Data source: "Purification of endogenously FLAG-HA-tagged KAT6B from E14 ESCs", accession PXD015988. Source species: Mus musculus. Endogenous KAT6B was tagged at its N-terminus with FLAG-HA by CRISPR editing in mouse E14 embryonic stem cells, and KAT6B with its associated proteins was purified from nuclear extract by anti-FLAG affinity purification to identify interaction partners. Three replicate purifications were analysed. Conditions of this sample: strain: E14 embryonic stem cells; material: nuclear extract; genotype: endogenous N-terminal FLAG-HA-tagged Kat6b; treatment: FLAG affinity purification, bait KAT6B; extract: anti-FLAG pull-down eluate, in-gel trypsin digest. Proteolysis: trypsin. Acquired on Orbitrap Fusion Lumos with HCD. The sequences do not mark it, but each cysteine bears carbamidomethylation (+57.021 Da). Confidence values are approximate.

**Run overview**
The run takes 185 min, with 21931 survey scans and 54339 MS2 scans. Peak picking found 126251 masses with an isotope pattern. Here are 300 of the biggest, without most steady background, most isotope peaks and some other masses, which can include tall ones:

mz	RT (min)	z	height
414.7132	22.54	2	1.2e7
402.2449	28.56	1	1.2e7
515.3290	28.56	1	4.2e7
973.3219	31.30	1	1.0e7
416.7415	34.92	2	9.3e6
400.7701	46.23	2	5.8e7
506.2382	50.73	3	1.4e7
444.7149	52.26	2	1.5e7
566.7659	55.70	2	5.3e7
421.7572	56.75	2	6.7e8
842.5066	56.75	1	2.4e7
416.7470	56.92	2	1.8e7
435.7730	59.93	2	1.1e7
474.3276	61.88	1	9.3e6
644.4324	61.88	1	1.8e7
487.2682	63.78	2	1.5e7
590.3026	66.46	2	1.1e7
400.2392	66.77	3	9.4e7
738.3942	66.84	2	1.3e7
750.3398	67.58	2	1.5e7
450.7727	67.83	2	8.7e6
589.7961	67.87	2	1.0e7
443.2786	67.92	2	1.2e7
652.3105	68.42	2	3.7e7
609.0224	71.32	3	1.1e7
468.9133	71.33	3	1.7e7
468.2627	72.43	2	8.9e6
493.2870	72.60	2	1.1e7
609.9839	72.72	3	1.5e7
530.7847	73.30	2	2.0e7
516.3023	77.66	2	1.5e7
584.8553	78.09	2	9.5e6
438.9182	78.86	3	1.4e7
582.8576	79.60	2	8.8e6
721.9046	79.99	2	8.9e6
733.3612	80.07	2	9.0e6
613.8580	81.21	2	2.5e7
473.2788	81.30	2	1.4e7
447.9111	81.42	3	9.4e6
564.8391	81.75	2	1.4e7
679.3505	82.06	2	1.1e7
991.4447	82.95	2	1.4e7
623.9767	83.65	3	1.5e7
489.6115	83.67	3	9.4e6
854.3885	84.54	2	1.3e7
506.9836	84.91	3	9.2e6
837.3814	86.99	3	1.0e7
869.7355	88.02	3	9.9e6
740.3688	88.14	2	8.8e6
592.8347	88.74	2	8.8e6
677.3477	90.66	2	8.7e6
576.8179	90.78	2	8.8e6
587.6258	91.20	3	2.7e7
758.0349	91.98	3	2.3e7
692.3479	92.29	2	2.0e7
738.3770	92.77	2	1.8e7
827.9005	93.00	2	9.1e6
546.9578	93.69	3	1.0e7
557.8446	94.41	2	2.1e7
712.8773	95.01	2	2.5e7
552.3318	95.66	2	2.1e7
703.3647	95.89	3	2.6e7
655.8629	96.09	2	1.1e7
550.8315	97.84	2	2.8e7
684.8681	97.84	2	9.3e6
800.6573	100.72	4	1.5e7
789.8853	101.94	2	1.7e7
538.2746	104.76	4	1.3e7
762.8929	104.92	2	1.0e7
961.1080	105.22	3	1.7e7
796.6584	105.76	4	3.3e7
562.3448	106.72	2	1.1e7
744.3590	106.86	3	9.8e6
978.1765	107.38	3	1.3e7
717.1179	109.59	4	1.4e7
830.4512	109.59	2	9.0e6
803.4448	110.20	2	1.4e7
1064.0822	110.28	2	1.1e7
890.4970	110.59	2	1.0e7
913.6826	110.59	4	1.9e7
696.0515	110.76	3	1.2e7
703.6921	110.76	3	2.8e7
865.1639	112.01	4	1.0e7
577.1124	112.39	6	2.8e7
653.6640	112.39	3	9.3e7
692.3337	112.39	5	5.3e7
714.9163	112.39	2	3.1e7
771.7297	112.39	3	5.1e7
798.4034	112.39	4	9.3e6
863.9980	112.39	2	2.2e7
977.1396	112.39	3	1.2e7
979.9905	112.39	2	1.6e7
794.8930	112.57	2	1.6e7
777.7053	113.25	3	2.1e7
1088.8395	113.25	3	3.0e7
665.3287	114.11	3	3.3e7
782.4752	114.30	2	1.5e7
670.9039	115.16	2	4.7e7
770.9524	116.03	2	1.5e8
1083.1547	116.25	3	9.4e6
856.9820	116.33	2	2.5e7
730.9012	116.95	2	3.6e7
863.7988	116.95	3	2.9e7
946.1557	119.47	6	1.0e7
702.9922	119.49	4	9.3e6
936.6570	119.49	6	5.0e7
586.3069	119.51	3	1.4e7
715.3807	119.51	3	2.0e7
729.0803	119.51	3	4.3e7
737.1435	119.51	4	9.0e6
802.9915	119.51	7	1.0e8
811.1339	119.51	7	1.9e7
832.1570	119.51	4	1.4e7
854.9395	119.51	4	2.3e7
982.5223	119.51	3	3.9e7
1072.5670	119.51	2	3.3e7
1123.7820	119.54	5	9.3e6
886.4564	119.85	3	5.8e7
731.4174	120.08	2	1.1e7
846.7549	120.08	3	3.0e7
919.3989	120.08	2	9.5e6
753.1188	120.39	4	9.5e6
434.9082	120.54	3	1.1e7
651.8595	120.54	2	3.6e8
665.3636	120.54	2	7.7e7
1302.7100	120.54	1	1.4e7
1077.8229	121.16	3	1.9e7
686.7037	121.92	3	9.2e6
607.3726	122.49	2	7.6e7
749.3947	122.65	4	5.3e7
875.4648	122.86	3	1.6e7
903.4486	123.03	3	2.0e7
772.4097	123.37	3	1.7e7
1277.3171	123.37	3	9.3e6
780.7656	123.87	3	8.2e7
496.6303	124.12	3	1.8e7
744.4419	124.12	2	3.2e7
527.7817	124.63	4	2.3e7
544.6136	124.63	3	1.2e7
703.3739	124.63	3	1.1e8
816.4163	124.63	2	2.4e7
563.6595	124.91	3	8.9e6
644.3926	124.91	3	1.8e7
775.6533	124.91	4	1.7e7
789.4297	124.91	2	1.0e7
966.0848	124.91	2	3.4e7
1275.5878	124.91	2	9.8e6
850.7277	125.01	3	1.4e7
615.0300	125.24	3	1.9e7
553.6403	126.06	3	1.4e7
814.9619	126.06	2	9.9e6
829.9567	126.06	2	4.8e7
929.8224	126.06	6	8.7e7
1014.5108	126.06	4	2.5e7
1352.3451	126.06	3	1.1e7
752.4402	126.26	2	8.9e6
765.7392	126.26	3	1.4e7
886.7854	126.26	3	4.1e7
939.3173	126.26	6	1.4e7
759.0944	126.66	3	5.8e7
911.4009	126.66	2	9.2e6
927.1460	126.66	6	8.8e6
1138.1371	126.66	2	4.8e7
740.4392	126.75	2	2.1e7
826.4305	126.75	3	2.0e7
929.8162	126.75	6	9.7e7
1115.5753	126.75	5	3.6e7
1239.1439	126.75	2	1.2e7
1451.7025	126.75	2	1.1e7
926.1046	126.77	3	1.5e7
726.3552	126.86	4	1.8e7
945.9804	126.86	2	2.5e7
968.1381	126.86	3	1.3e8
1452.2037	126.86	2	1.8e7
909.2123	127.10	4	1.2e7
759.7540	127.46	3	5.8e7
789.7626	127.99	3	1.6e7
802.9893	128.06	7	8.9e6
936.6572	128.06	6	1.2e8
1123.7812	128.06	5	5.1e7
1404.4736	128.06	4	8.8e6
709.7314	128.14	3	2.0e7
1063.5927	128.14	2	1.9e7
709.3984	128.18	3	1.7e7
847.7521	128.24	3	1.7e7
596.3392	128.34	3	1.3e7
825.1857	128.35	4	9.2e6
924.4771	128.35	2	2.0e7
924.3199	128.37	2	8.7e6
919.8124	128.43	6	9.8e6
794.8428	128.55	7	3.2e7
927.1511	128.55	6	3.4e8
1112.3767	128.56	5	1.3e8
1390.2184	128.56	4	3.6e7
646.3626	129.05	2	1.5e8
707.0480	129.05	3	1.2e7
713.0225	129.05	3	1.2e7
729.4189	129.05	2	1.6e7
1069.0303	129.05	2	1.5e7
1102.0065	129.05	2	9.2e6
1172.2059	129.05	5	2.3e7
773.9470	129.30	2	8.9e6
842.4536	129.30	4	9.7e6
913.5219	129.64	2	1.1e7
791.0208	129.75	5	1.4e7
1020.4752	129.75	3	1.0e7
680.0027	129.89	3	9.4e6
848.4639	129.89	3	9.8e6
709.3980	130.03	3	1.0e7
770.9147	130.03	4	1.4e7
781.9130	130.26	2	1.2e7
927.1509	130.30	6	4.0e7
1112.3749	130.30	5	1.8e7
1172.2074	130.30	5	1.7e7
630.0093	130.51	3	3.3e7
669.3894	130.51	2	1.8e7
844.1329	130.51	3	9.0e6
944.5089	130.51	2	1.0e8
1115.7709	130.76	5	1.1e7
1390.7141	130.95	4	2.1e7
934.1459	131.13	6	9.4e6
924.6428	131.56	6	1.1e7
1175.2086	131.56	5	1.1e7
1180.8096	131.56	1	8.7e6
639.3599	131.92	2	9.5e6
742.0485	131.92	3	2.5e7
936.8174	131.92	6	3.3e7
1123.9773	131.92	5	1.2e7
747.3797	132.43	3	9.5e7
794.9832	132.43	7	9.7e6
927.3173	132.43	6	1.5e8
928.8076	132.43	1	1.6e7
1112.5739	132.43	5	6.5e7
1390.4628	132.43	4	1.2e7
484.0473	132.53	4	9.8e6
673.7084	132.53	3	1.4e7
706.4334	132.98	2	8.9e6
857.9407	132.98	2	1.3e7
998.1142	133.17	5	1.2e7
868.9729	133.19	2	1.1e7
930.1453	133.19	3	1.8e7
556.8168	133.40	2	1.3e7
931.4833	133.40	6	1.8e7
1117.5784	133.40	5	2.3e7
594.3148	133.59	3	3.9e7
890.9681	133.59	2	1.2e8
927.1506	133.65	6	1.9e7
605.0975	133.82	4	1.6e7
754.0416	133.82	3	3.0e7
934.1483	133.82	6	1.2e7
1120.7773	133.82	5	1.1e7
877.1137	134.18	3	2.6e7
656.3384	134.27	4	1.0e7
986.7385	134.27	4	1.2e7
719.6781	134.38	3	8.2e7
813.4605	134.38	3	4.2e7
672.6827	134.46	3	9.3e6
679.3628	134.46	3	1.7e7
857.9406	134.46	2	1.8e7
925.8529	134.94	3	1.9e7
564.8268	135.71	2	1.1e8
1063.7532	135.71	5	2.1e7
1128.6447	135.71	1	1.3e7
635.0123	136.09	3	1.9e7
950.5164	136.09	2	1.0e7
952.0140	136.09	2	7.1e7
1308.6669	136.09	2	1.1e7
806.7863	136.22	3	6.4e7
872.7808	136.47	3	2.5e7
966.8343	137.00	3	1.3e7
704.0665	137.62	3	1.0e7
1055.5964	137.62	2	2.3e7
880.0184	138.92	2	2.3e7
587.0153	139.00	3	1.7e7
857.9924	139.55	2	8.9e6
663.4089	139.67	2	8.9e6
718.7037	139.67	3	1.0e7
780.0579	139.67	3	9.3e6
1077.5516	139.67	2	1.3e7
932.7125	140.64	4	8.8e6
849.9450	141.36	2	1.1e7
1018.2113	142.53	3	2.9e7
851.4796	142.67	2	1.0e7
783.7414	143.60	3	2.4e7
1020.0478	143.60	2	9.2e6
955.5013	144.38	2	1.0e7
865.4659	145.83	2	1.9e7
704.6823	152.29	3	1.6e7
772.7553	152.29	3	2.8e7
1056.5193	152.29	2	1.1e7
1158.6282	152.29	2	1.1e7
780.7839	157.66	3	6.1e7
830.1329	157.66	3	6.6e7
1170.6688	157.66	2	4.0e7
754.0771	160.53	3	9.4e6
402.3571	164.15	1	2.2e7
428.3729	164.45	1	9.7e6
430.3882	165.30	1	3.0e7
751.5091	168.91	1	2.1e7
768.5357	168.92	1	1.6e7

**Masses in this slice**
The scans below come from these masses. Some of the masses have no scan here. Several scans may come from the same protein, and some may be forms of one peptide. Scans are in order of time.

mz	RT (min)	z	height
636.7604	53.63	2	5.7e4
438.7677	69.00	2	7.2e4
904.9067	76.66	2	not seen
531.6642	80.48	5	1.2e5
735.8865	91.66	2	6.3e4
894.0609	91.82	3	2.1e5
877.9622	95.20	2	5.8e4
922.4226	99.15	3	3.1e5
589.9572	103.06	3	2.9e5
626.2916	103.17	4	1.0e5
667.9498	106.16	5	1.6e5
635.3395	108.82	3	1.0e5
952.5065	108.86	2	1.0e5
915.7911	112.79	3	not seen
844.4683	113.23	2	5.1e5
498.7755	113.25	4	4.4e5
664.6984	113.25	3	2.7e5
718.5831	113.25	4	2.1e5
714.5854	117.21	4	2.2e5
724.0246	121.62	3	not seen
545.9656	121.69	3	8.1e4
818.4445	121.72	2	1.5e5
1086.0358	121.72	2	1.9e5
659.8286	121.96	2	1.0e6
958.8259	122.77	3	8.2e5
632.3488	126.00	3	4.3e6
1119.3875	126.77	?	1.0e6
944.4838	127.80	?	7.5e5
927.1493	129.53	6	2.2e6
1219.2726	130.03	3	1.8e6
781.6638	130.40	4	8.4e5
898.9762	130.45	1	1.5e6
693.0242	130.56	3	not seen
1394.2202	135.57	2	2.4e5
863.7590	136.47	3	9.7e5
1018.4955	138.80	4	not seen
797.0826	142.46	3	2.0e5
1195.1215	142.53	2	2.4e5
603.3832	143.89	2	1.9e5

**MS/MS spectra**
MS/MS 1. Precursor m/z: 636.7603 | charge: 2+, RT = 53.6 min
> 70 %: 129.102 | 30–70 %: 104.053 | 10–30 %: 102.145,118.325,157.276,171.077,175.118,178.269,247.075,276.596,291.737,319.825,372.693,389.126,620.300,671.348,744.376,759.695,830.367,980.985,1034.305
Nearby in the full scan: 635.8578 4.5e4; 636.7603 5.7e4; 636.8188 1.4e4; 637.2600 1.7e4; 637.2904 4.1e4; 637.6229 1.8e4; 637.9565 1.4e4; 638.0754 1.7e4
Shortlist:
#1 MDGSDFESTGAR [0.90]
Protein: Inhibitor of growth protein 5 (Ing5, Q9D8Y8)
Fragment assignments: immonium M at 104.053, y1+ at 175.118, y6+ at 620.300, b2+ at 247.075

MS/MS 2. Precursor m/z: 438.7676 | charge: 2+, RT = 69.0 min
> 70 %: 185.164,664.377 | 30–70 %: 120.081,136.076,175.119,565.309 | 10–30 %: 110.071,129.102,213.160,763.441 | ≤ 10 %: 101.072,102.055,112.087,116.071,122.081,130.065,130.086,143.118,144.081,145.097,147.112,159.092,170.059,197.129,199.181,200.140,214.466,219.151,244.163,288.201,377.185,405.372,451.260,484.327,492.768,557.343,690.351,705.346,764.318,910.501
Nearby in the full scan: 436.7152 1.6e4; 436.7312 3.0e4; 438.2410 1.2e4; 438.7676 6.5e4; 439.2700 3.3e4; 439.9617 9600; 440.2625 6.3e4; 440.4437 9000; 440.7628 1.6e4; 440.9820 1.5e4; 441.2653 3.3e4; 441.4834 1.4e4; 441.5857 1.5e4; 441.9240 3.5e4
Shortlist:
#1 LVVNYLR [0.99]
Protein: Protein cordon-bleu (Cobl, Q5NBX1)
Fragment assignments: y5+ at 664.377, a2+ at 185.164, y1+ at 175.119, y4+ at 565.309, immonium Y at 136.076, b2+ at 213.160, y6+ at 763.441, y2+ at 288.201, immonium R-NH3 at 112.087, int VNY at 377.185

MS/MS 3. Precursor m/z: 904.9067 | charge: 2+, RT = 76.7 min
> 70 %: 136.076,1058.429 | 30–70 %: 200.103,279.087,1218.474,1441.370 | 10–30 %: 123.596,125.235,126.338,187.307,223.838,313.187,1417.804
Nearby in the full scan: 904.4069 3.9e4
Shortlist:
#1 QALYLCPSTCSDYTK as its M+2 isotope [0.90]
Protein: Ubiquitin carboxyl-terminal hydrolase 48 (Usp48, Q3V0C5)
Fragment assignments: immonium Y at 136.076, y9+ at 1058.429, y10+ at 1218.474, b2+ at 200.103, b3+ at 313.187

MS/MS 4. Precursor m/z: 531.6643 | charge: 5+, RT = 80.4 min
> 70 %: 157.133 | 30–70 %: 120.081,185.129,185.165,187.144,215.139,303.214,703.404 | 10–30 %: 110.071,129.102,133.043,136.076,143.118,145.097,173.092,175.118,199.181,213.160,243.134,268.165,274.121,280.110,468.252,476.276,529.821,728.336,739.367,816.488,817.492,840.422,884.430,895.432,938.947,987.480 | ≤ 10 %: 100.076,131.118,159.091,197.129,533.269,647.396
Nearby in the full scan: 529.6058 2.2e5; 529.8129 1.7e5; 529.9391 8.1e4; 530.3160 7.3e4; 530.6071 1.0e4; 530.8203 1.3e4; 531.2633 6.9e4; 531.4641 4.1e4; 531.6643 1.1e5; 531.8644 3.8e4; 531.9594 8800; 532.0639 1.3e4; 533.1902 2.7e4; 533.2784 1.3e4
Shortlist:
#1 AIATLCFSPSHETHLFTASYDKR as its M+2 isotope [0.90]
Protein: Leucine-rich repeat and WD repeat-containing protein 1 (LRWD1, Q8BUI3)
Fragment assignments: a2+ at 157.133, int TL at 215.139, immonium F at 120.081, y2+ at 303.214, b2+ at 185.129, int TL-CO at 187.144, y1+ at 175.118, immonium H at 110.071, immonium Y at 136.076, y8+ at 987.480, int AT at 173.092, int LC at 274.121, immonium C(cam) at 133.043, int AT-CO at 145.097, y7+ at 840.422, y6+ at 739.367, y18+++ at 728.336, int TL-H2O at 197.129

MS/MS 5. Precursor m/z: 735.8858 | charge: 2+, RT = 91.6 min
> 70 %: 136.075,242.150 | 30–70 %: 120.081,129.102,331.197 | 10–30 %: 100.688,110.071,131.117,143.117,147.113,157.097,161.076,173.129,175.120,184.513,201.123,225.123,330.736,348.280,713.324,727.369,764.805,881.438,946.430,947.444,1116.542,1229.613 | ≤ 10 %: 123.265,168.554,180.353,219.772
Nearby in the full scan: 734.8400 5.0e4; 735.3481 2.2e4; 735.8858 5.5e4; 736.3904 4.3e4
Shortlist:
#1 LQLGIEEDLEPSK [0.90]
Protein: Ubiquitin carboxyl-terminal hydrolase 48 (Usp48, Q3V0C5)
Fragment assignments: b2+ at 242.150, y3+ at 331.197, y1-H2O+ at 129.102, y11+ at 1229.613, b2-NH3+ at 225.123, y10+ at 1116.542, y1+ at 147.113, y8+ at 946.430, precursor-NH3++ at 727.369

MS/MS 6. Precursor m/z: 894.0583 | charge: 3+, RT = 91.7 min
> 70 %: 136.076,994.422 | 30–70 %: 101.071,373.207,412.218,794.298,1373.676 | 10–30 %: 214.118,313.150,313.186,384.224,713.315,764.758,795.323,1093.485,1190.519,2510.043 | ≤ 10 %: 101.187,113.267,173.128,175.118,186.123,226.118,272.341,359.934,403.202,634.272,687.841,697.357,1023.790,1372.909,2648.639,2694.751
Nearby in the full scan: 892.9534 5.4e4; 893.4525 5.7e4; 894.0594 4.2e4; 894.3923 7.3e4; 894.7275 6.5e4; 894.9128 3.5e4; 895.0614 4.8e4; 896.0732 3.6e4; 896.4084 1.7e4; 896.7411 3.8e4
Shortlist:
#1 NVVQQQFCGEYAYVTVCNQCGR [0.90]
Protein: Ubiquitin carboxyl-terminal hydrolase 48 (Usp48, Q3V0C5)
Fragment assignments: immonium Y at 136.076, y8+ at 994.422, immonium Q at 101.071, y6+ at 794.298, y9+ at 1093.485, b10+ at 1190.519, b2+ at 214.118, b3+ at 313.186, y1+ at 175.118, y5+ at 634.272, b6+ at 697.357, a2+ at 186.123

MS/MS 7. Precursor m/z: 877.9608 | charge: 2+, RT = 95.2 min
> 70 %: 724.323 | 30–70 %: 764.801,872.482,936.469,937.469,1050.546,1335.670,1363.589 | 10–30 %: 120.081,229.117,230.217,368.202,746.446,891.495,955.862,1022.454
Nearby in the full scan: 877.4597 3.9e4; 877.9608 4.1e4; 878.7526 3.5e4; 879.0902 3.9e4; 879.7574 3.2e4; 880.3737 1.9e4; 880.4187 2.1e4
Shortlist:
#1 FTGINTAILVGGM[Oxidation]STQK as its M+1 isotope [0.60]
#2 none of these [0.40]
Protein: ATP-dependent RNA helicase DDX24 (Ddx24, Q9ESV0), if the peptide is right
Fragment assignments: y7+ at 724.323, y9+ 13C at 937.469, y9-CH4SO+ at 872.482, y13+ at 1335.670, y9+ at 936.469, immonium F at 120.081

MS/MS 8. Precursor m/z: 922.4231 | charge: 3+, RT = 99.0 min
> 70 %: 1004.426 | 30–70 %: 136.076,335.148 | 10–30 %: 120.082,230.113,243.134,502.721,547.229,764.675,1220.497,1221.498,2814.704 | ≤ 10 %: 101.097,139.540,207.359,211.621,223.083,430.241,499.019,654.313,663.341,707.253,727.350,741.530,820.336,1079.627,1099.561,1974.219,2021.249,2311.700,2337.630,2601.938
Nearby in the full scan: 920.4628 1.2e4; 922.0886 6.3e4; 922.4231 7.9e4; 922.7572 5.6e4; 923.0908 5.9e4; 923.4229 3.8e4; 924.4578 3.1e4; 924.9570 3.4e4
Shortlist:
#1 IEVGDVNPSQTQYISEPSLCPDCR as its M+1 isotope [0.90]
Protein: Ubiquitin carboxyl-terminal hydrolase 48 (Usp48, Q3V0C5)
Fragment assignments: y8+ at 1004.426, y2+ at 335.148, immonium Y at 136.076, b2+ at 243.134, y8++ at 502.721, y10+ 13C at 1221.498, y10+ at 1220.497, y4+ at 547.229, int QT at 230.113, y5+ at 707.253, y6+ at 820.336, b7+ at 727.350

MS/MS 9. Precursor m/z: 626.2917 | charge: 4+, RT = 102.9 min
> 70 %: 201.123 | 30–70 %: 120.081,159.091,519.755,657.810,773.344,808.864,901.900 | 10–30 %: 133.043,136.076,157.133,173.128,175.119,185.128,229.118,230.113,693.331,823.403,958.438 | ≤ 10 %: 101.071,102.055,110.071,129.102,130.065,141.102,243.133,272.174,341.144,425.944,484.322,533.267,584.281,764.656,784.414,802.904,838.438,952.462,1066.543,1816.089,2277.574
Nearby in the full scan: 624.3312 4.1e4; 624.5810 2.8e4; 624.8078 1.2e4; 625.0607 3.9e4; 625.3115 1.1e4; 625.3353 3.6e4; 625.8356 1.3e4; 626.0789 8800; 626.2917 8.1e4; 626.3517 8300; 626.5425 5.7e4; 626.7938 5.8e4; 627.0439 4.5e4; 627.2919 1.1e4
Shortlist:
#1 DLETQLWACAFEPAREEGHSR [0.99]
Protein: Leucine-rich repeat and WD repeat-containing protein 1 (LRWD1, Q8BUI3)
Fragment assignments: a2+ at 201.123, y13++ at 773.344, y14++ at 808.864, immonium W at 159.091, y11++ at 657.810, y15++ at 901.900, immonium F at 120.081, y9++ at 519.755, y12++ at 693.331, b2+ at 229.118, y16++ at 958.438, y1+ at 175.119, int TQ at 230.113, immonium C(cam) at 133.043, immonium Q at 101.071, y10++ at 584.281, immonium H at 110.071, int LE at 243.133, immonium E at 102.055

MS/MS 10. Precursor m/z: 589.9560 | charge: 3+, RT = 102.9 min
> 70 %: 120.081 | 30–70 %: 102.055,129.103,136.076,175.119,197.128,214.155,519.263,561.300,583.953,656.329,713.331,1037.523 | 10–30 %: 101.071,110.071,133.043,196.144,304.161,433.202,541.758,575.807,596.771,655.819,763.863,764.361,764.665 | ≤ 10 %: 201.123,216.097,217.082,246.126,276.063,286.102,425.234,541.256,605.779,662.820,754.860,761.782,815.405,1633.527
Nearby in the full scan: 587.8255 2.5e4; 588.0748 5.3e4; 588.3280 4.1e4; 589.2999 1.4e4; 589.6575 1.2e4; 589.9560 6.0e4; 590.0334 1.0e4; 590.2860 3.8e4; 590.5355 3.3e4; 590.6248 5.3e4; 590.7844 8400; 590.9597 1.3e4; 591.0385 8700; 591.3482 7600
Shortlist:
#1 QLTDCISEFLKEER [0.99]
Protein: Ubiquitin carboxyl-terminal hydrolase 48 (Usp48, Q3V0C5)
Fragment assignments: immonium F at 120.081, precursor-H2O+++ at 583.953, y1+ at 175.119, y8++ at 519.263, y8+ at 1037.523, a2+ at 214.155, y11++ at 713.331, immonium E at 102.055, y4+ at 561.300, y12++ 13C at 764.361, y12++ at 763.863, y9++ at 575.807, y10++ at 655.819, y2+ at 304.161, a1+ at 101.071, y3+ at 433.202, immonium C(cam) at 133.043, int TD at 217.082, y12-H2O++ at 754.860, int DC at 276.063, int IS at 201.123

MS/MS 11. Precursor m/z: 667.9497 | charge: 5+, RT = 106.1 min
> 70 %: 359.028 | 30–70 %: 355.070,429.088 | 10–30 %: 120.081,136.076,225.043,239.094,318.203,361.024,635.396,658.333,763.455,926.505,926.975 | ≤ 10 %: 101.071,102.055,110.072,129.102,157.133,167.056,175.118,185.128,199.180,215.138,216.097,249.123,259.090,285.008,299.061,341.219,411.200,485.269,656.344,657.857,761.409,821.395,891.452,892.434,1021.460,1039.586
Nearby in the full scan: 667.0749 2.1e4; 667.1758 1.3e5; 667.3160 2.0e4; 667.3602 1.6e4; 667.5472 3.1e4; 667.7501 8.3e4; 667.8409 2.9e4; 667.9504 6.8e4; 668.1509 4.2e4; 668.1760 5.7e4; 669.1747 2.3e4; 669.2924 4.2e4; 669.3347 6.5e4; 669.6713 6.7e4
Shortlist:
#1 FERPQYAEILLAHPDAPMSQIYGAPHLLR as its M+2 isotope [0.90]
Protein: Mortality factor 4-like protein 2 (Morf4l2, Q9R0Q4)
Fragment assignments: y8+ at 926.505, immonium Y at 136.076, immonium F at 120.081, y7+ at 763.455, y5+ at 635.396, b5+ at 658.333, y5++ at 318.203, b8+ at 1021.460, immonium H at 110.072, immonium E at 102.055, b7+ at 892.434, y1+ at 175.118, immonium Q at 101.071, b6++ at 411.200, a2+ at 249.123, b6+ at 821.395, y9+ at 1039.586

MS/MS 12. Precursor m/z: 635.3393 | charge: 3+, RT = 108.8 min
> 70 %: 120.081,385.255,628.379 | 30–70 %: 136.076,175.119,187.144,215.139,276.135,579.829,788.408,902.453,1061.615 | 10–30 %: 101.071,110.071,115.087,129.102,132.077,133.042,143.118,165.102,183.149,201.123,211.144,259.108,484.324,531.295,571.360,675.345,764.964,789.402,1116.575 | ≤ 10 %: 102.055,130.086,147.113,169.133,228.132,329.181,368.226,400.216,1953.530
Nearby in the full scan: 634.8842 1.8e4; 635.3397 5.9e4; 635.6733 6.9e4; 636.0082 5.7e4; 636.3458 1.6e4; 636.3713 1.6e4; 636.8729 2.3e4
Shortlist:
#1 FQASQLLTLNCGSVPLR [0.99]
Protein: Leucine-rich repeat and WD repeat-containing protein 1 (LRWD1, Q8BUI3)
Fragment assignments: immonium F at 120.081, y6+ at 628.379, y3+ at 385.255, y8+ at 902.453, int LT-CO at 187.144, y1+ at 175.119, y7+ at 788.408, b2+ at 276.135, int LT at 215.139, y4+ at 484.324, immonium Q at 101.071, b6+ at 675.345, y5+ at 571.360, b2-NH3+ at 259.108, immonium C(cam) at 133.042, int PL at 211.144, y10+ at 1116.575, int PL-CO at 183.149, int SQL at 329.181, y3-NH3+ at 368.226, int ASQL at 400.216, int LN at 228.132

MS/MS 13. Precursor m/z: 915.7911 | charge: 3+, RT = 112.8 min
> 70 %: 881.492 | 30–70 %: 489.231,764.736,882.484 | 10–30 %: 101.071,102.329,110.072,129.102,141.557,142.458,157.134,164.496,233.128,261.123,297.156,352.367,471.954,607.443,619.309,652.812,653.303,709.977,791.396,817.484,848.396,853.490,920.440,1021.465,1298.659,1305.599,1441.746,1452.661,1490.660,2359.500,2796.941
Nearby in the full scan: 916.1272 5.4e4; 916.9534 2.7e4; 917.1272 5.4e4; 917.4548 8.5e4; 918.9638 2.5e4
Shortlist:
#1 HLLSLM[Oxidation]GIPYLDAPSEAEASCAALAK as its M+1 isotope [0.60]
#2 none of these [0.40]
Protein: Flap endonuclease 1 (Fen1, P39749), if the peptide is right
Fragment assignments: b8+ at 881.492, int PYLD at 489.231, y13++ at 652.812, y8+ at 791.396, y15+ at 1490.660, y1-H2O+ at 129.102, b8-CH4SO+ at 817.484, immonium H at 110.072, y9+ at 920.440, a8+ at 853.490

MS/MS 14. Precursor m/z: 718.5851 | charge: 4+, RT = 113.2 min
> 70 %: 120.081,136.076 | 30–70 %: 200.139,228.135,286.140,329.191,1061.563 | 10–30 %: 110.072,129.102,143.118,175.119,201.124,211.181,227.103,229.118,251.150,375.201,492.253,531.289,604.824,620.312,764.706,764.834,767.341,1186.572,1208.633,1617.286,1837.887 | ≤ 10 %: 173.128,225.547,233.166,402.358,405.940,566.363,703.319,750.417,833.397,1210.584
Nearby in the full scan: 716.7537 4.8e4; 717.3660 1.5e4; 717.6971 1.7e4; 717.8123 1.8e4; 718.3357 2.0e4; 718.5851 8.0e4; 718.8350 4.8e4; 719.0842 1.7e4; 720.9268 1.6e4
Shortlist:
#1 IHCETDEKDLYLYYFLM[Oxidation]QYPGR as its M+1 isotope [0.90]
Protein: ATP-dependent RNA helicase DDX24 (Ddx24, Q9ESV0)
Fragment assignments: immonium Y at 136.076, immonium F at 120.081, y3+ at 329.191, y5+ at 620.312, y1+ at 175.119, immonium H at 110.072, int DL at 229.118, b2+ at 251.150, int DL-CO at 201.124, y4+ at 492.253, y6+ at 767.341

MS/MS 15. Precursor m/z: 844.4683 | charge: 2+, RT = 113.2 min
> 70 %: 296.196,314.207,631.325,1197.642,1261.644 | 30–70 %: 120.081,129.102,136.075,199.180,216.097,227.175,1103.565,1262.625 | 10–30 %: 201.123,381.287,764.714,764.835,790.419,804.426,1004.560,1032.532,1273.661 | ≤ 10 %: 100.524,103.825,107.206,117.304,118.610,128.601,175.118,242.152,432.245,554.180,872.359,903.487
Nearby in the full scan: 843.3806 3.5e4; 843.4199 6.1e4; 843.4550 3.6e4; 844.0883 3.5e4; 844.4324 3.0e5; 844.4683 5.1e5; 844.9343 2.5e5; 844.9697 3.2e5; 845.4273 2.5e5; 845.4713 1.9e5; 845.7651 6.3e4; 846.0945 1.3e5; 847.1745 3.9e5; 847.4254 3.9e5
Shortlist:
#1 LLSLPCTLNLQLM[Oxidation]R [0.90]
Protein: Ubiquitin carboxyl-terminal hydrolase 48 (Usp48, Q3V0C5)
Fragment assignments: y10++ at 631.325, b3-H2O+ at 296.196, y10-CH4SO+ at 1197.642, y10+ at 1261.644, b3+ at 314.207, b2+ at 227.175, a2+ at 199.180, y8+ at 1004.560, int LS at 201.123, y6+ at 790.419, int LQ at 242.152, y1+ at 175.118

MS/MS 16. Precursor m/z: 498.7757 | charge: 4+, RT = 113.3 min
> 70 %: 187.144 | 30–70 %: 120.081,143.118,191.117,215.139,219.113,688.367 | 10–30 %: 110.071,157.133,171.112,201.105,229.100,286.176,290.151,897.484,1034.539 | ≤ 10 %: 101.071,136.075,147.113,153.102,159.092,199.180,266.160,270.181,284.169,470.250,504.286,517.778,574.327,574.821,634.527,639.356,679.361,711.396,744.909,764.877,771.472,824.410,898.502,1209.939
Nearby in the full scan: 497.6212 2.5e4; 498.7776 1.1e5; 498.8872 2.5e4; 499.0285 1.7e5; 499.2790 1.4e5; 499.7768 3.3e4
Shortlist:
#1 TLAFAIPMIHSVLQWHK [0.99]
Protein: ATP-dependent RNA helicase DDX24 (Ddx24, Q9ESV0)
Fragment assignments: a2+ at 187.144, y11++ at 688.367, immonium F at 120.081, int AF-CO at 191.117, b2+ at 215.139, int AF at 219.113, immonium H at 110.071, int AFA at 290.151, int PM at 229.100, y7+ at 897.484, b3+ at 286.176, int PM-CO at 201.105, y8+ at 1034.539, y2+ at 284.169, immonium Q at 101.071, y8++ at 517.778, y3+ at 470.250, y5+ at 711.396, y9++ at 574.327, y12++ at 744.909, immonium W at 159.092, y1+ at 147.113, b5+ at 504.286, y11-H2O++ at 679.361, y2-H2O+ at 266.160

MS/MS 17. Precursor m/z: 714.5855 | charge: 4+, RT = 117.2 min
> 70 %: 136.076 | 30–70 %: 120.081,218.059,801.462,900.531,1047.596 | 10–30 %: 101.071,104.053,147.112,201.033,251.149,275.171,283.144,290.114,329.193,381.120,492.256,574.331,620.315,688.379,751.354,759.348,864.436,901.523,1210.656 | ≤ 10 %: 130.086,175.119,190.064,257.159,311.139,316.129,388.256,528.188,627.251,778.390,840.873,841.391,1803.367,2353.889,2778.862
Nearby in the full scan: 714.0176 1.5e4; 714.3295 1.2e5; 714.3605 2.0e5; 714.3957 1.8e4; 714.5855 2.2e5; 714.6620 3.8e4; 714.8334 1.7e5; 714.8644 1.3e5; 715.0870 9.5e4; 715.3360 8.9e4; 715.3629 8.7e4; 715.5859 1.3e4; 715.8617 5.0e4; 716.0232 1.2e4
Shortlist:
#1 IHCETDEKDLYLYYFLMQYPGR as its M+1 isotope [0.90]
Protein: ATP-dependent RNA helicase DDX24 (Ddx24, Q9ESV0)
Fragment assignments: immonium Y at 136.076, immonium F at 120.081, y5+ at 620.315, y6+ at 751.354, y4+ at 492.256, immonium Q at 101.071, y3+ at 329.193, immonium M at 104.053, b2+ at 251.149, y7+ at 864.436, b12++ at 759.348, int HCET at 528.188, b13++ at 840.873, y1+ at 175.119

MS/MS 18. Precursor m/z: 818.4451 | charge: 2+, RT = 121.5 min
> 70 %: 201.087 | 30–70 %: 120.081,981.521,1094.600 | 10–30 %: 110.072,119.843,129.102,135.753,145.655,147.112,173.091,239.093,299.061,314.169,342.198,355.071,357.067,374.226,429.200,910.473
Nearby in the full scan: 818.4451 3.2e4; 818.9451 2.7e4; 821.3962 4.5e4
Shortlist:
#1 AEIDILAAEYISTVK [0.99]
Protein: Inhibitor of growth protein 5 (Ing5, Q9D8Y8)
Fragment assignments: b2+ at 201.087, y10+ at 1094.600, y9+ at 981.521, b4+ at 429.200, int IDI at 342.198, b3+ at 314.169, y8+ at 910.473, a2+ at 173.091, y1+ at 147.112, y1-H2O+ at 129.102

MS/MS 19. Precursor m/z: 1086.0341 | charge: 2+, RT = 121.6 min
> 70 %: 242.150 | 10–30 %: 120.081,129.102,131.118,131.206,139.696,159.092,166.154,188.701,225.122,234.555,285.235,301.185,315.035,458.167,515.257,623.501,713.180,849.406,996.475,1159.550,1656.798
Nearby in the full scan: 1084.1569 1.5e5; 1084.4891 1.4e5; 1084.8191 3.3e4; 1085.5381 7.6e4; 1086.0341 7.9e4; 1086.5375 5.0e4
Shortlist:
#1 LQWSPTNLAYFSLSTCPGK as its M+1 isotope [0.85]
#2 none of these [0.15]
Protein: Leucine-rich repeat and WD repeat-containing protein 1 (LRWD1, Q8BUI3)
Fragment assignments: b2+ at 242.150, immonium F at 120.081, b2-NH3+ at 225.122, y8+ at 849.406, immonium W at 159.092, y9+ at 996.475, y3+ at 301.185, b4+ at 515.257, y1-H2O+ at 129.102

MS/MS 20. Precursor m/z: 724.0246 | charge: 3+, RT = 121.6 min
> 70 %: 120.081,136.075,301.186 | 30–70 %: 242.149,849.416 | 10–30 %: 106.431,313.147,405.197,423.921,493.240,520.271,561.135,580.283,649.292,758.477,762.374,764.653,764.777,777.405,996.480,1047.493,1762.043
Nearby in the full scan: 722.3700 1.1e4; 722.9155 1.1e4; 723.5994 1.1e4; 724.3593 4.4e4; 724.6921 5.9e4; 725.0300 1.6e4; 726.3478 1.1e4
Shortlist:
#1 LQWSPTNLAYFSLSTCPGK [0.90]
Protein: Leucine-rich repeat and WD repeat-containing protein 1 (LRWD1, Q8BUI3)
Fragment assignments: immonium Y at 136.075, immonium F at 120.081, y3+ at 301.186, b2+ at 242.149, y8+ at 849.416, y9+ at 996.480, y6+ at 649.292, y7+ at 762.374, y10++ at 580.283, int PTN at 313.147

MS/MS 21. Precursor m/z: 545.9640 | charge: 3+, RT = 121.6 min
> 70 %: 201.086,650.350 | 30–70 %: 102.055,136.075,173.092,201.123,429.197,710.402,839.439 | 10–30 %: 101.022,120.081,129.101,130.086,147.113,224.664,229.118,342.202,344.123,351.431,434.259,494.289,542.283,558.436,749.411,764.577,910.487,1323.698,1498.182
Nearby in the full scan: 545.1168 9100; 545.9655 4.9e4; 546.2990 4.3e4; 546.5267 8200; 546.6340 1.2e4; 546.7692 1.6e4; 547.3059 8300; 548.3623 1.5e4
The same neutral mass as scan 18, at another charge and at about the same time. Shared peaks include that scan's b2+, b4+, y1+ and y8+.
Shortlist:
#1 AEIDILAAEYISTVK [0.99]
Protein: Inhibitor of growth protein 5 (Ing5, Q9D8Y8)
Fragment assignments: b2+ at 201.086, immonium Y at 136.075, y6+ at 710.402, immonium E at 102.055, a2+ at 173.092, y7+ at 839.439, b4+ at 429.197, int IS at 201.123, y8+ at 910.487, int ID at 229.118, y1+ at 147.113, y4+ at 434.259, y1-NH3+ at 130.086, int IDI at 342.202, b5+ at 542.283, y1-H2O+ at 129.101

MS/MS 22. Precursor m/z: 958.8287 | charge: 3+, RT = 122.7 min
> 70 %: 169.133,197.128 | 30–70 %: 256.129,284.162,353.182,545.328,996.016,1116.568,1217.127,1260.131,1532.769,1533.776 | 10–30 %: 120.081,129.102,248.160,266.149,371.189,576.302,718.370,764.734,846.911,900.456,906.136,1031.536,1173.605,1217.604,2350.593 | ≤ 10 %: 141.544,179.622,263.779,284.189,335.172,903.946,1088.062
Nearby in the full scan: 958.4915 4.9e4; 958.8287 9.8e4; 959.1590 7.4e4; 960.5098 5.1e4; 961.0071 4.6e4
Shortlist:
#1 SAPVSSIGNAALLCPHGGLMFTFPSLTK as its M+1 isotope [0.90]
Protein: Ubiquitin carboxyl-terminal hydrolase 48 (Usp48, Q3V0C5)
Fragment assignments: y21++ at 1116.568, int PVS at 284.162, y24++ at 1260.131, y14+ 13C at 1533.776, y5+ at 545.328, y14+ at 1532.769, b3+ at 256.129, y2+ at 248.160, y13++ at 718.370, int PVS-H2O at 266.149, y15++ at 846.911, y1-H2O+ at 129.102, int PVSS at 371.189, immonium F at 120.081, y20++ at 1088.062

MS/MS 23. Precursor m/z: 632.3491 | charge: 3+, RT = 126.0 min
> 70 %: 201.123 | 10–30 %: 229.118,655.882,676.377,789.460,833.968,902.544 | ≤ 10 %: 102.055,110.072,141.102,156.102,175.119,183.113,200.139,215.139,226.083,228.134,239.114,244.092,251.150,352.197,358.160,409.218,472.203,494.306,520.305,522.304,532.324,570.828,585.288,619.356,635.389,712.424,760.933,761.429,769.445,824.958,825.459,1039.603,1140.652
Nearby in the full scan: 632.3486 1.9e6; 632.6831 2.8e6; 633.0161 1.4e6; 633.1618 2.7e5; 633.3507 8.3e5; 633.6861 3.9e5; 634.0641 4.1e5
Shortlist:
#1 DLENLGLTHLIGSPFLR [0.99]
Protein: Nucleolar protein 10 (Nol10, Q5RJG1)
Fragment assignments: a2+ at 201.123, y6+ at 676.377, b2+ at 229.118, y7+ at 789.460, y8+ at 902.544, y12++ at 655.882, y15++ at 833.968, y9+ at 1039.603, y9++ at 520.305, immonium H at 110.072, y15-NH3++ at 825.459, y14++ at 769.445, y4+ at 532.324, y1+ at 175.119, int EN at 244.092, y13++ at 712.424, y10+ at 1140.652, int TH at 239.114, b3+ at 358.160, y10++ at 570.828, y15-H2O++ at 824.958, y5+ at 619.356, immonium E at 102.055, int HL at 251.150, int LTH at 352.197, int NL at 228.134, b4+ at 472.203, int EN-H2O at 226.083, int GLTH at 409.218, b5+ at 585.288, int NL-CO at 200.139, y14-NH3++ 13C at 761.429, y14-NH3++ at 760.933, int LT at 215.139

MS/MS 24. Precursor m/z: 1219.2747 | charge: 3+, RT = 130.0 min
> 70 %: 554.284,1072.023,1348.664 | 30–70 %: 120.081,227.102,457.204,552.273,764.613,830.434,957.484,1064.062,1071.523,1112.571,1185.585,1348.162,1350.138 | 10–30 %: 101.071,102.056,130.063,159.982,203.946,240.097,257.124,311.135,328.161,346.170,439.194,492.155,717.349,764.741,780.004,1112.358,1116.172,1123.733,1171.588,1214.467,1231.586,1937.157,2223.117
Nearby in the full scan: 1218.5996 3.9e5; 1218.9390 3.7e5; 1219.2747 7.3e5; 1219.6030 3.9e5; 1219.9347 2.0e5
Shortlist:
#1 EAQQLFLEPEVLDPESVELKWSEPNEEELVK as its M+2 isotope [0.60]
#2 none of these [0.40]
Protein: a variant or close relative of Flap endonuclease 1 (Fen1, P39749), if the peptide is right
Fragment assignments: y23++ 13C at 1348.664, y18++ 13C at 1072.023, b5-H2O+ at 552.273, y23++ at 1348.162, y8+ at 957.484, b10+ at 1185.585, immonium F at 120.081, b4+ at 457.204, b7+ at 830.434, y18++ at 1071.523, b3-H2O+ at 311.135, b6+ at 717.349, b4-H2O+ at 439.194, int AQQ at 328.161, a1+ at 102.056, immonium Q at 101.071

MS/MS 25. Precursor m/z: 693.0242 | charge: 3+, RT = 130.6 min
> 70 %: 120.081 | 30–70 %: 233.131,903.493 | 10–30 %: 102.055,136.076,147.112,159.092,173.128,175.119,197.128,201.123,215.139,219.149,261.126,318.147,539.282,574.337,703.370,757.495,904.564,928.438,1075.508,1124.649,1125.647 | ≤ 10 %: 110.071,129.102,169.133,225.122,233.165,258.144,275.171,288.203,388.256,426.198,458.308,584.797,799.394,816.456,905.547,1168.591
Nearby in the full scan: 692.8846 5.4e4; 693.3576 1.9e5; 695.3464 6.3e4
Shortlist:
#1 LPAGAEPYEFVSLEWLQK [0.99]
Protein: Ubiquitin carboxyl-terminal hydrolase 48 (Usp48, Q3V0C5)
Fragment assignments: immonium F at 120.081, y7+ at 903.493, immonium Y at 136.076, b9+ at 928.438, immonium W at 159.092, b6+ at 539.282, y4+ at 574.337, immonium E at 102.055, b10+ at 1075.508, int SL at 201.123, y1+ at 147.112, int SL-CO at 173.128, y5+ at 703.370, y1-H2O+ at 129.102, y2+ at 275.171, y2-NH3+ at 258.144, y6+ at 816.456, y3+ at 388.256, int PAGAE at 426.198, b8+ at 799.394
Likely interfering peptide: M[Oxidation]LGYFSLVGLLR [z=2] - y1+ at 175.119, b2+ at 261.126, y2+ at 288.203, b3+ at 318.147, y4+ at 458.308, y7+ at 757.495, y8+ at 904.564, y10+ at 1124.649

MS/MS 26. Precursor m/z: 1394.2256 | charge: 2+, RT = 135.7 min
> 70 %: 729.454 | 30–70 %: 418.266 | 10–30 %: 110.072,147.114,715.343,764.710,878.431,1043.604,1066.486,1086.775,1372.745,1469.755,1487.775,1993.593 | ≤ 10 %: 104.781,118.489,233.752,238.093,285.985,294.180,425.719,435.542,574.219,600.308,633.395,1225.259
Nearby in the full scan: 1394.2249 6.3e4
Shortlist:
#1 VGVLDCALNSVTADSEINSLPTISALK [0.90]
Protein: Nucleolar protein 10 (Nol10, Q5RJG1)
Fragment assignments: y7+ at 729.454, y4+ at 418.266, y10+ at 1043.604, y14+ at 1487.775, y1+ at 147.114, y13+ at 1372.745, b7+ at 715.343, y14-H2O+ at 1469.755

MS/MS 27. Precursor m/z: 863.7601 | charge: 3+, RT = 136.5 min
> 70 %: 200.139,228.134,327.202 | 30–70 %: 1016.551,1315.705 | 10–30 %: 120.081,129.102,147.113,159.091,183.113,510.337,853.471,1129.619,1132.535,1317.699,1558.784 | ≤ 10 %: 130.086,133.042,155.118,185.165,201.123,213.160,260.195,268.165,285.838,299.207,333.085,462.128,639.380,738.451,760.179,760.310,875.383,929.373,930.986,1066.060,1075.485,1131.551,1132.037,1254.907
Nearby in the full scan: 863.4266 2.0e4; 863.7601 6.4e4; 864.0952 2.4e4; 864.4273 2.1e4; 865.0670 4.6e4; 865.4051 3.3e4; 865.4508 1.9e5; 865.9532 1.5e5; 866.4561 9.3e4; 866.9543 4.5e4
Shortlist:
#1 NLVLCGDEEGSVWIYDVEHLLK as its M+1 isotope [0.99]
Protein: Leucine-rich repeat and WD repeat-containing protein 1 (LRWD1, Q8BUI3)
Fragment assignments: b3+ at 327.202, a2+ at 200.139, b2+ at 228.134, y10+ at 1315.705, y8+ at 1016.551, immonium W at 159.091, y9+ at 1129.619, y4+ at 510.337, y1-H2O+ at 129.102, y1+ at 147.113, y7+ at 853.471, int LV-CO at 185.165, y19++ at 1131.551, y6+ at 738.451, int CGD at 333.085, int CGDE at 462.128, y2+ at 260.195, int LV at 213.160, y5+ at 639.380, immonium C(cam) at 133.042, y1-NH3+ at 130.086, a3+ at 299.207

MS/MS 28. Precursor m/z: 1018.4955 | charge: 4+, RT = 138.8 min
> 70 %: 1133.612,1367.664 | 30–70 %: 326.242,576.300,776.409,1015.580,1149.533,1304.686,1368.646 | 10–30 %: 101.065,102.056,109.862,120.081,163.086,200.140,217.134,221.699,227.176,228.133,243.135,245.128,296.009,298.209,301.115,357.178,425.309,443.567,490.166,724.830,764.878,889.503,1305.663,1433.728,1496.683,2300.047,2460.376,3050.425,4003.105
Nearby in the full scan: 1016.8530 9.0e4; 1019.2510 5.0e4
Shortlist:
#1 CTNNQLGDVTALHQFPELEELN[Deamidated]LEGNPFLTVSDNLK [0.15]
#2 CTNNQLGDVTALHQ[Deamidated]FPELEELNLEGNPFLTVSDNLK [0.10]
#3 CTNNQLGDVTALHQFPELEELNLEGNPFLTVSDNLK as its M+1 isotope [0.10]
#4 CTNN[Deamidated]QLGDVTALHQFPELEELNLEGNPFLTVSDNLK [0.10]
#5 none of these [0.55]
Protein: Leucine-rich repeat and WD repeat-containing protein 1 (LRWD1, Q8BUI3), if the peptide is right
Fragment assignments under the best match: y10+ at 1133.612, y7+ at 776.409, y5+ at 576.300, y12+ at 1304.686, y13+ at 1433.728, immonium F at 120.081, y8+ at 889.503, int EGN at 301.115, immonium E at 102.056, b4+ at 490.166

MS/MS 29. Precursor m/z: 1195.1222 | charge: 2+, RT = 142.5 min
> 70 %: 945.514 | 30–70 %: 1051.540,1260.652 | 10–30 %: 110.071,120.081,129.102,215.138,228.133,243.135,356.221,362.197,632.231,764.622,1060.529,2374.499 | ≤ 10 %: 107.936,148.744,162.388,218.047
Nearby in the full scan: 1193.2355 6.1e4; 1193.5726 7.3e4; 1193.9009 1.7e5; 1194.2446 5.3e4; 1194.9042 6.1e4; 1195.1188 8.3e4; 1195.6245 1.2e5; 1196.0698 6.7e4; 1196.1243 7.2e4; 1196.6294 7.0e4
Shortlist:
#1 ELLASLTQCLTVDPLSTSVWR [0.90]
Protein: Transmembrane protein 214 (Tmem214, Q8BM55)
Fragment assignments: y8+ at 945.514, y11+ at 1260.652, y9+ at 1060.529, a2+ at 215.138, b2+ at 243.135, b3+ at 356.221

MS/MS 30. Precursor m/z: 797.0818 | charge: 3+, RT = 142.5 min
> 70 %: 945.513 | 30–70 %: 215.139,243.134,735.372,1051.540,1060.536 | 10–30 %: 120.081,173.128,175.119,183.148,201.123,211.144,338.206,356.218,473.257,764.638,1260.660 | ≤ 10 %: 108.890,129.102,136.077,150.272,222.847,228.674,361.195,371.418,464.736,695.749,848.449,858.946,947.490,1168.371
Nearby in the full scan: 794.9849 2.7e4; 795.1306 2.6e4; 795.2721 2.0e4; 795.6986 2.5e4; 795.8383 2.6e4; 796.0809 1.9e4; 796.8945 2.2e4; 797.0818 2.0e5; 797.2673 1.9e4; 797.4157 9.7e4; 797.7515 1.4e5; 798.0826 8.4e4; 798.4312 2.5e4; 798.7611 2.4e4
Same neutral mass as scan 29, in a different charge state and at about the same time. The peaks in common include scan 29's b2+, b3+, y8+, y9+ and y11+.
Shortlist:
#1 ELLASLTQCLTVDPLSTSVWR [0.90]
Protein: Transmembrane protein 214 (Tmem214, Q8BM55)
Fragment assignments: y8+ at 945.513, y9+ at 1060.536, y6+ at 735.372, b2+ at 243.134, a2+ at 215.139, y8++ at 473.257, int PL-CO at 183.148, b3+ at 356.218, int SL at 201.123, b3-H2O+ at 338.206, y1+ at 175.119, int PL at 211.144, int SL-CO at 173.128, y11+ at 1260.660, y7+ at 848.449, y2+ at 361.195

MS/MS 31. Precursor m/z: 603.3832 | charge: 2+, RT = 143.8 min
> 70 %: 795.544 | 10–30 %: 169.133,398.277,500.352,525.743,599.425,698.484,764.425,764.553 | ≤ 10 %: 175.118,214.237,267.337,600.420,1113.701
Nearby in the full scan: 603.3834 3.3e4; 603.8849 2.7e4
Shortlist:
#1 [Gln->pyro-Glu]-QSVLPVVILVR [0.99]
Protein: Leucine-rich repeat and WD repeat-containing protein 1 (LRWD1, Q8BUI3)
Fragment assignments: y7+ at 795.544, y5+ at 599.425, y6+ at 698.484, y7++ at 398.277, y4+ at 500.352, y1+ at 175.118

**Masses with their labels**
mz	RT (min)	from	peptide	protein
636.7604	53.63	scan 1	MDGSDFESTGAR	Ing5
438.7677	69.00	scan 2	LVVNYLR	Cobl
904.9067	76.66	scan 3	QALYLCPSTCSDYTK as its M+2 isotope	Usp48
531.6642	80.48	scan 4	AIATLCFSPSHETHLFTASYDKR as its M+2 isotope	LRWD1
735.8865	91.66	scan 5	LQLGIEEDLEPSK	Usp48
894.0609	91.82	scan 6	NVVQQQFCGEYAYVTVCNQCGR	Usp48
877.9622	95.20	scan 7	FTGINTAILVGGM[Oxidation]STQK as its M+1 isotope (uncertain)	Ddx24, if the peptide is right
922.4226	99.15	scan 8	IEVGDVNPSQTQYISEPSLCPDCR as its M+1 isotope	Usp48
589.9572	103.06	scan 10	QLTDCISEFLKEER	Usp48
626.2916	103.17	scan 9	DLETQLWACAFEPAREEGHSR	LRWD1
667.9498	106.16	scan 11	FERPQYAEILLAHPDAPMSQIYGAPHLLR as its M+2 isotope	Morf4l2
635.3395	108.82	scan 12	FQASQLLTLNCGSVPLR	LRWD1
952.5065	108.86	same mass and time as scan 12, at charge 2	FQASQLLTLNCGSVPLR	LRWD1
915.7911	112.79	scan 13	HLLSLM[Oxidation]GIPYLDAPSEAEASCAALAK as its M+1 isotope (uncertain)	Fen1, if the peptide is right
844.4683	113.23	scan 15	LLSLPCTLNLQLM[Oxidation]R	Usp48
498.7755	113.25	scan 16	TLAFAIPMIHSVLQWHK	Ddx24
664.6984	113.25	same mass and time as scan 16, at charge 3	TLAFAIPMIHSVLQWHK	Ddx24
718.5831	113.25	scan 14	IHCETDEKDLYLYYFLM[Oxidation]QYPGR as its M+1 isotope	Ddx24
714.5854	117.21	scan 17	IHCETDEKDLYLYYFLMQYPGR as its M+1 isotope	Ddx24
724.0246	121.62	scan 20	LQWSPTNLAYFSLSTCPGK	LRWD1
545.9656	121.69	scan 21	AEIDILAAEYISTVK	Ing5
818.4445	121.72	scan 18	AEIDILAAEYISTVK	Ing5
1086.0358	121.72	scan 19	LQWSPTNLAYFSLSTCPGK as its M+1 isotope	LRWD1
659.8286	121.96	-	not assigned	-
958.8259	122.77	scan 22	SAPVSSIGNAALLCPHGGLMFTFPSLTK as its M+1 isotope	Usp48
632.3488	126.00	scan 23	DLENLGLTHLIGSPFLR	Nol10
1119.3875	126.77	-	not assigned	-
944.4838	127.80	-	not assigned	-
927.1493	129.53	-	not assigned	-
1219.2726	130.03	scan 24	EAQQLFLEPEVLDPESVELKWSEPNEEELVK as its M+2 isotope (uncertain)	a variant or close relative of Fen1, if the peptide is right
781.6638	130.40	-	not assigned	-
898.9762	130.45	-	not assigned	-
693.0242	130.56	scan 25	LPAGAEPYEFVSLEWLQK	Usp48
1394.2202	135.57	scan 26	VGVLDCALNSVTADSEINSLPTISALK	Nol10
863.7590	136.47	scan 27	NLVLCGDEEGSVWIYDVEHLLK as its M+1 isotope	LRWD1
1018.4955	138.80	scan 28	CTNNQLGDVTALHQFPELEELN[Deamidated]LEGNPFLTVSDNLK (only a guess)	LRWD1, if the peptide is right
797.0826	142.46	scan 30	ELLASLTQCLTVDPLSTSVWR	Tmem214
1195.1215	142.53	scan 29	ELLASLTQCLTVDPLSTSVWR	Tmem214
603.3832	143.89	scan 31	[Gln->pyro-Glu]-QSVLPVVILVR	LRWD1

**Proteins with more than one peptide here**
- Scans 1, 18 and 21: 2 peptides of Inhibitor of growth protein 5 (Ing5, Q9D8Y8). These scans cover residues 40-54 and 115-126 of its 240 residues.
- Scans 3, 5, 6, 8, 10, 15, 22 and 25: 8 peptides of Ubiquitin carboxyl-terminal hydrolase 48 (Usp48, Q3V0C5). These scans cover residues 115-129, 207-228, 248-261, 285-298, 382-394, 478-495, 762-789 and 839-862 of its 1052 residues.
- Scans 4, 9, 12, 19, 20, 27 and 31: 6 peptides of Leucine-rich repeat and WD repeat-containing protein 1 (LRWD1, Q8BUI3). These scans cover residues 289-309, 396-418, 433-449 and 538-589 of its 648 residues. Scan 28 may belong here too.
- Scans 14, 16 and 17: 2 peptides of ATP-dependent RNA helicase DDX24 (Ddx24, Q9ESV0). These scans cover residues 245-261 and 568-589 of its 857 residues. Scan 7 may belong here too.
- Scans 23 and 26: 2 peptides of Nucleolar protein 10 (Nol10, Q5RJG1). These scans cover residues 211-237 and 380-396 of its 687 residues.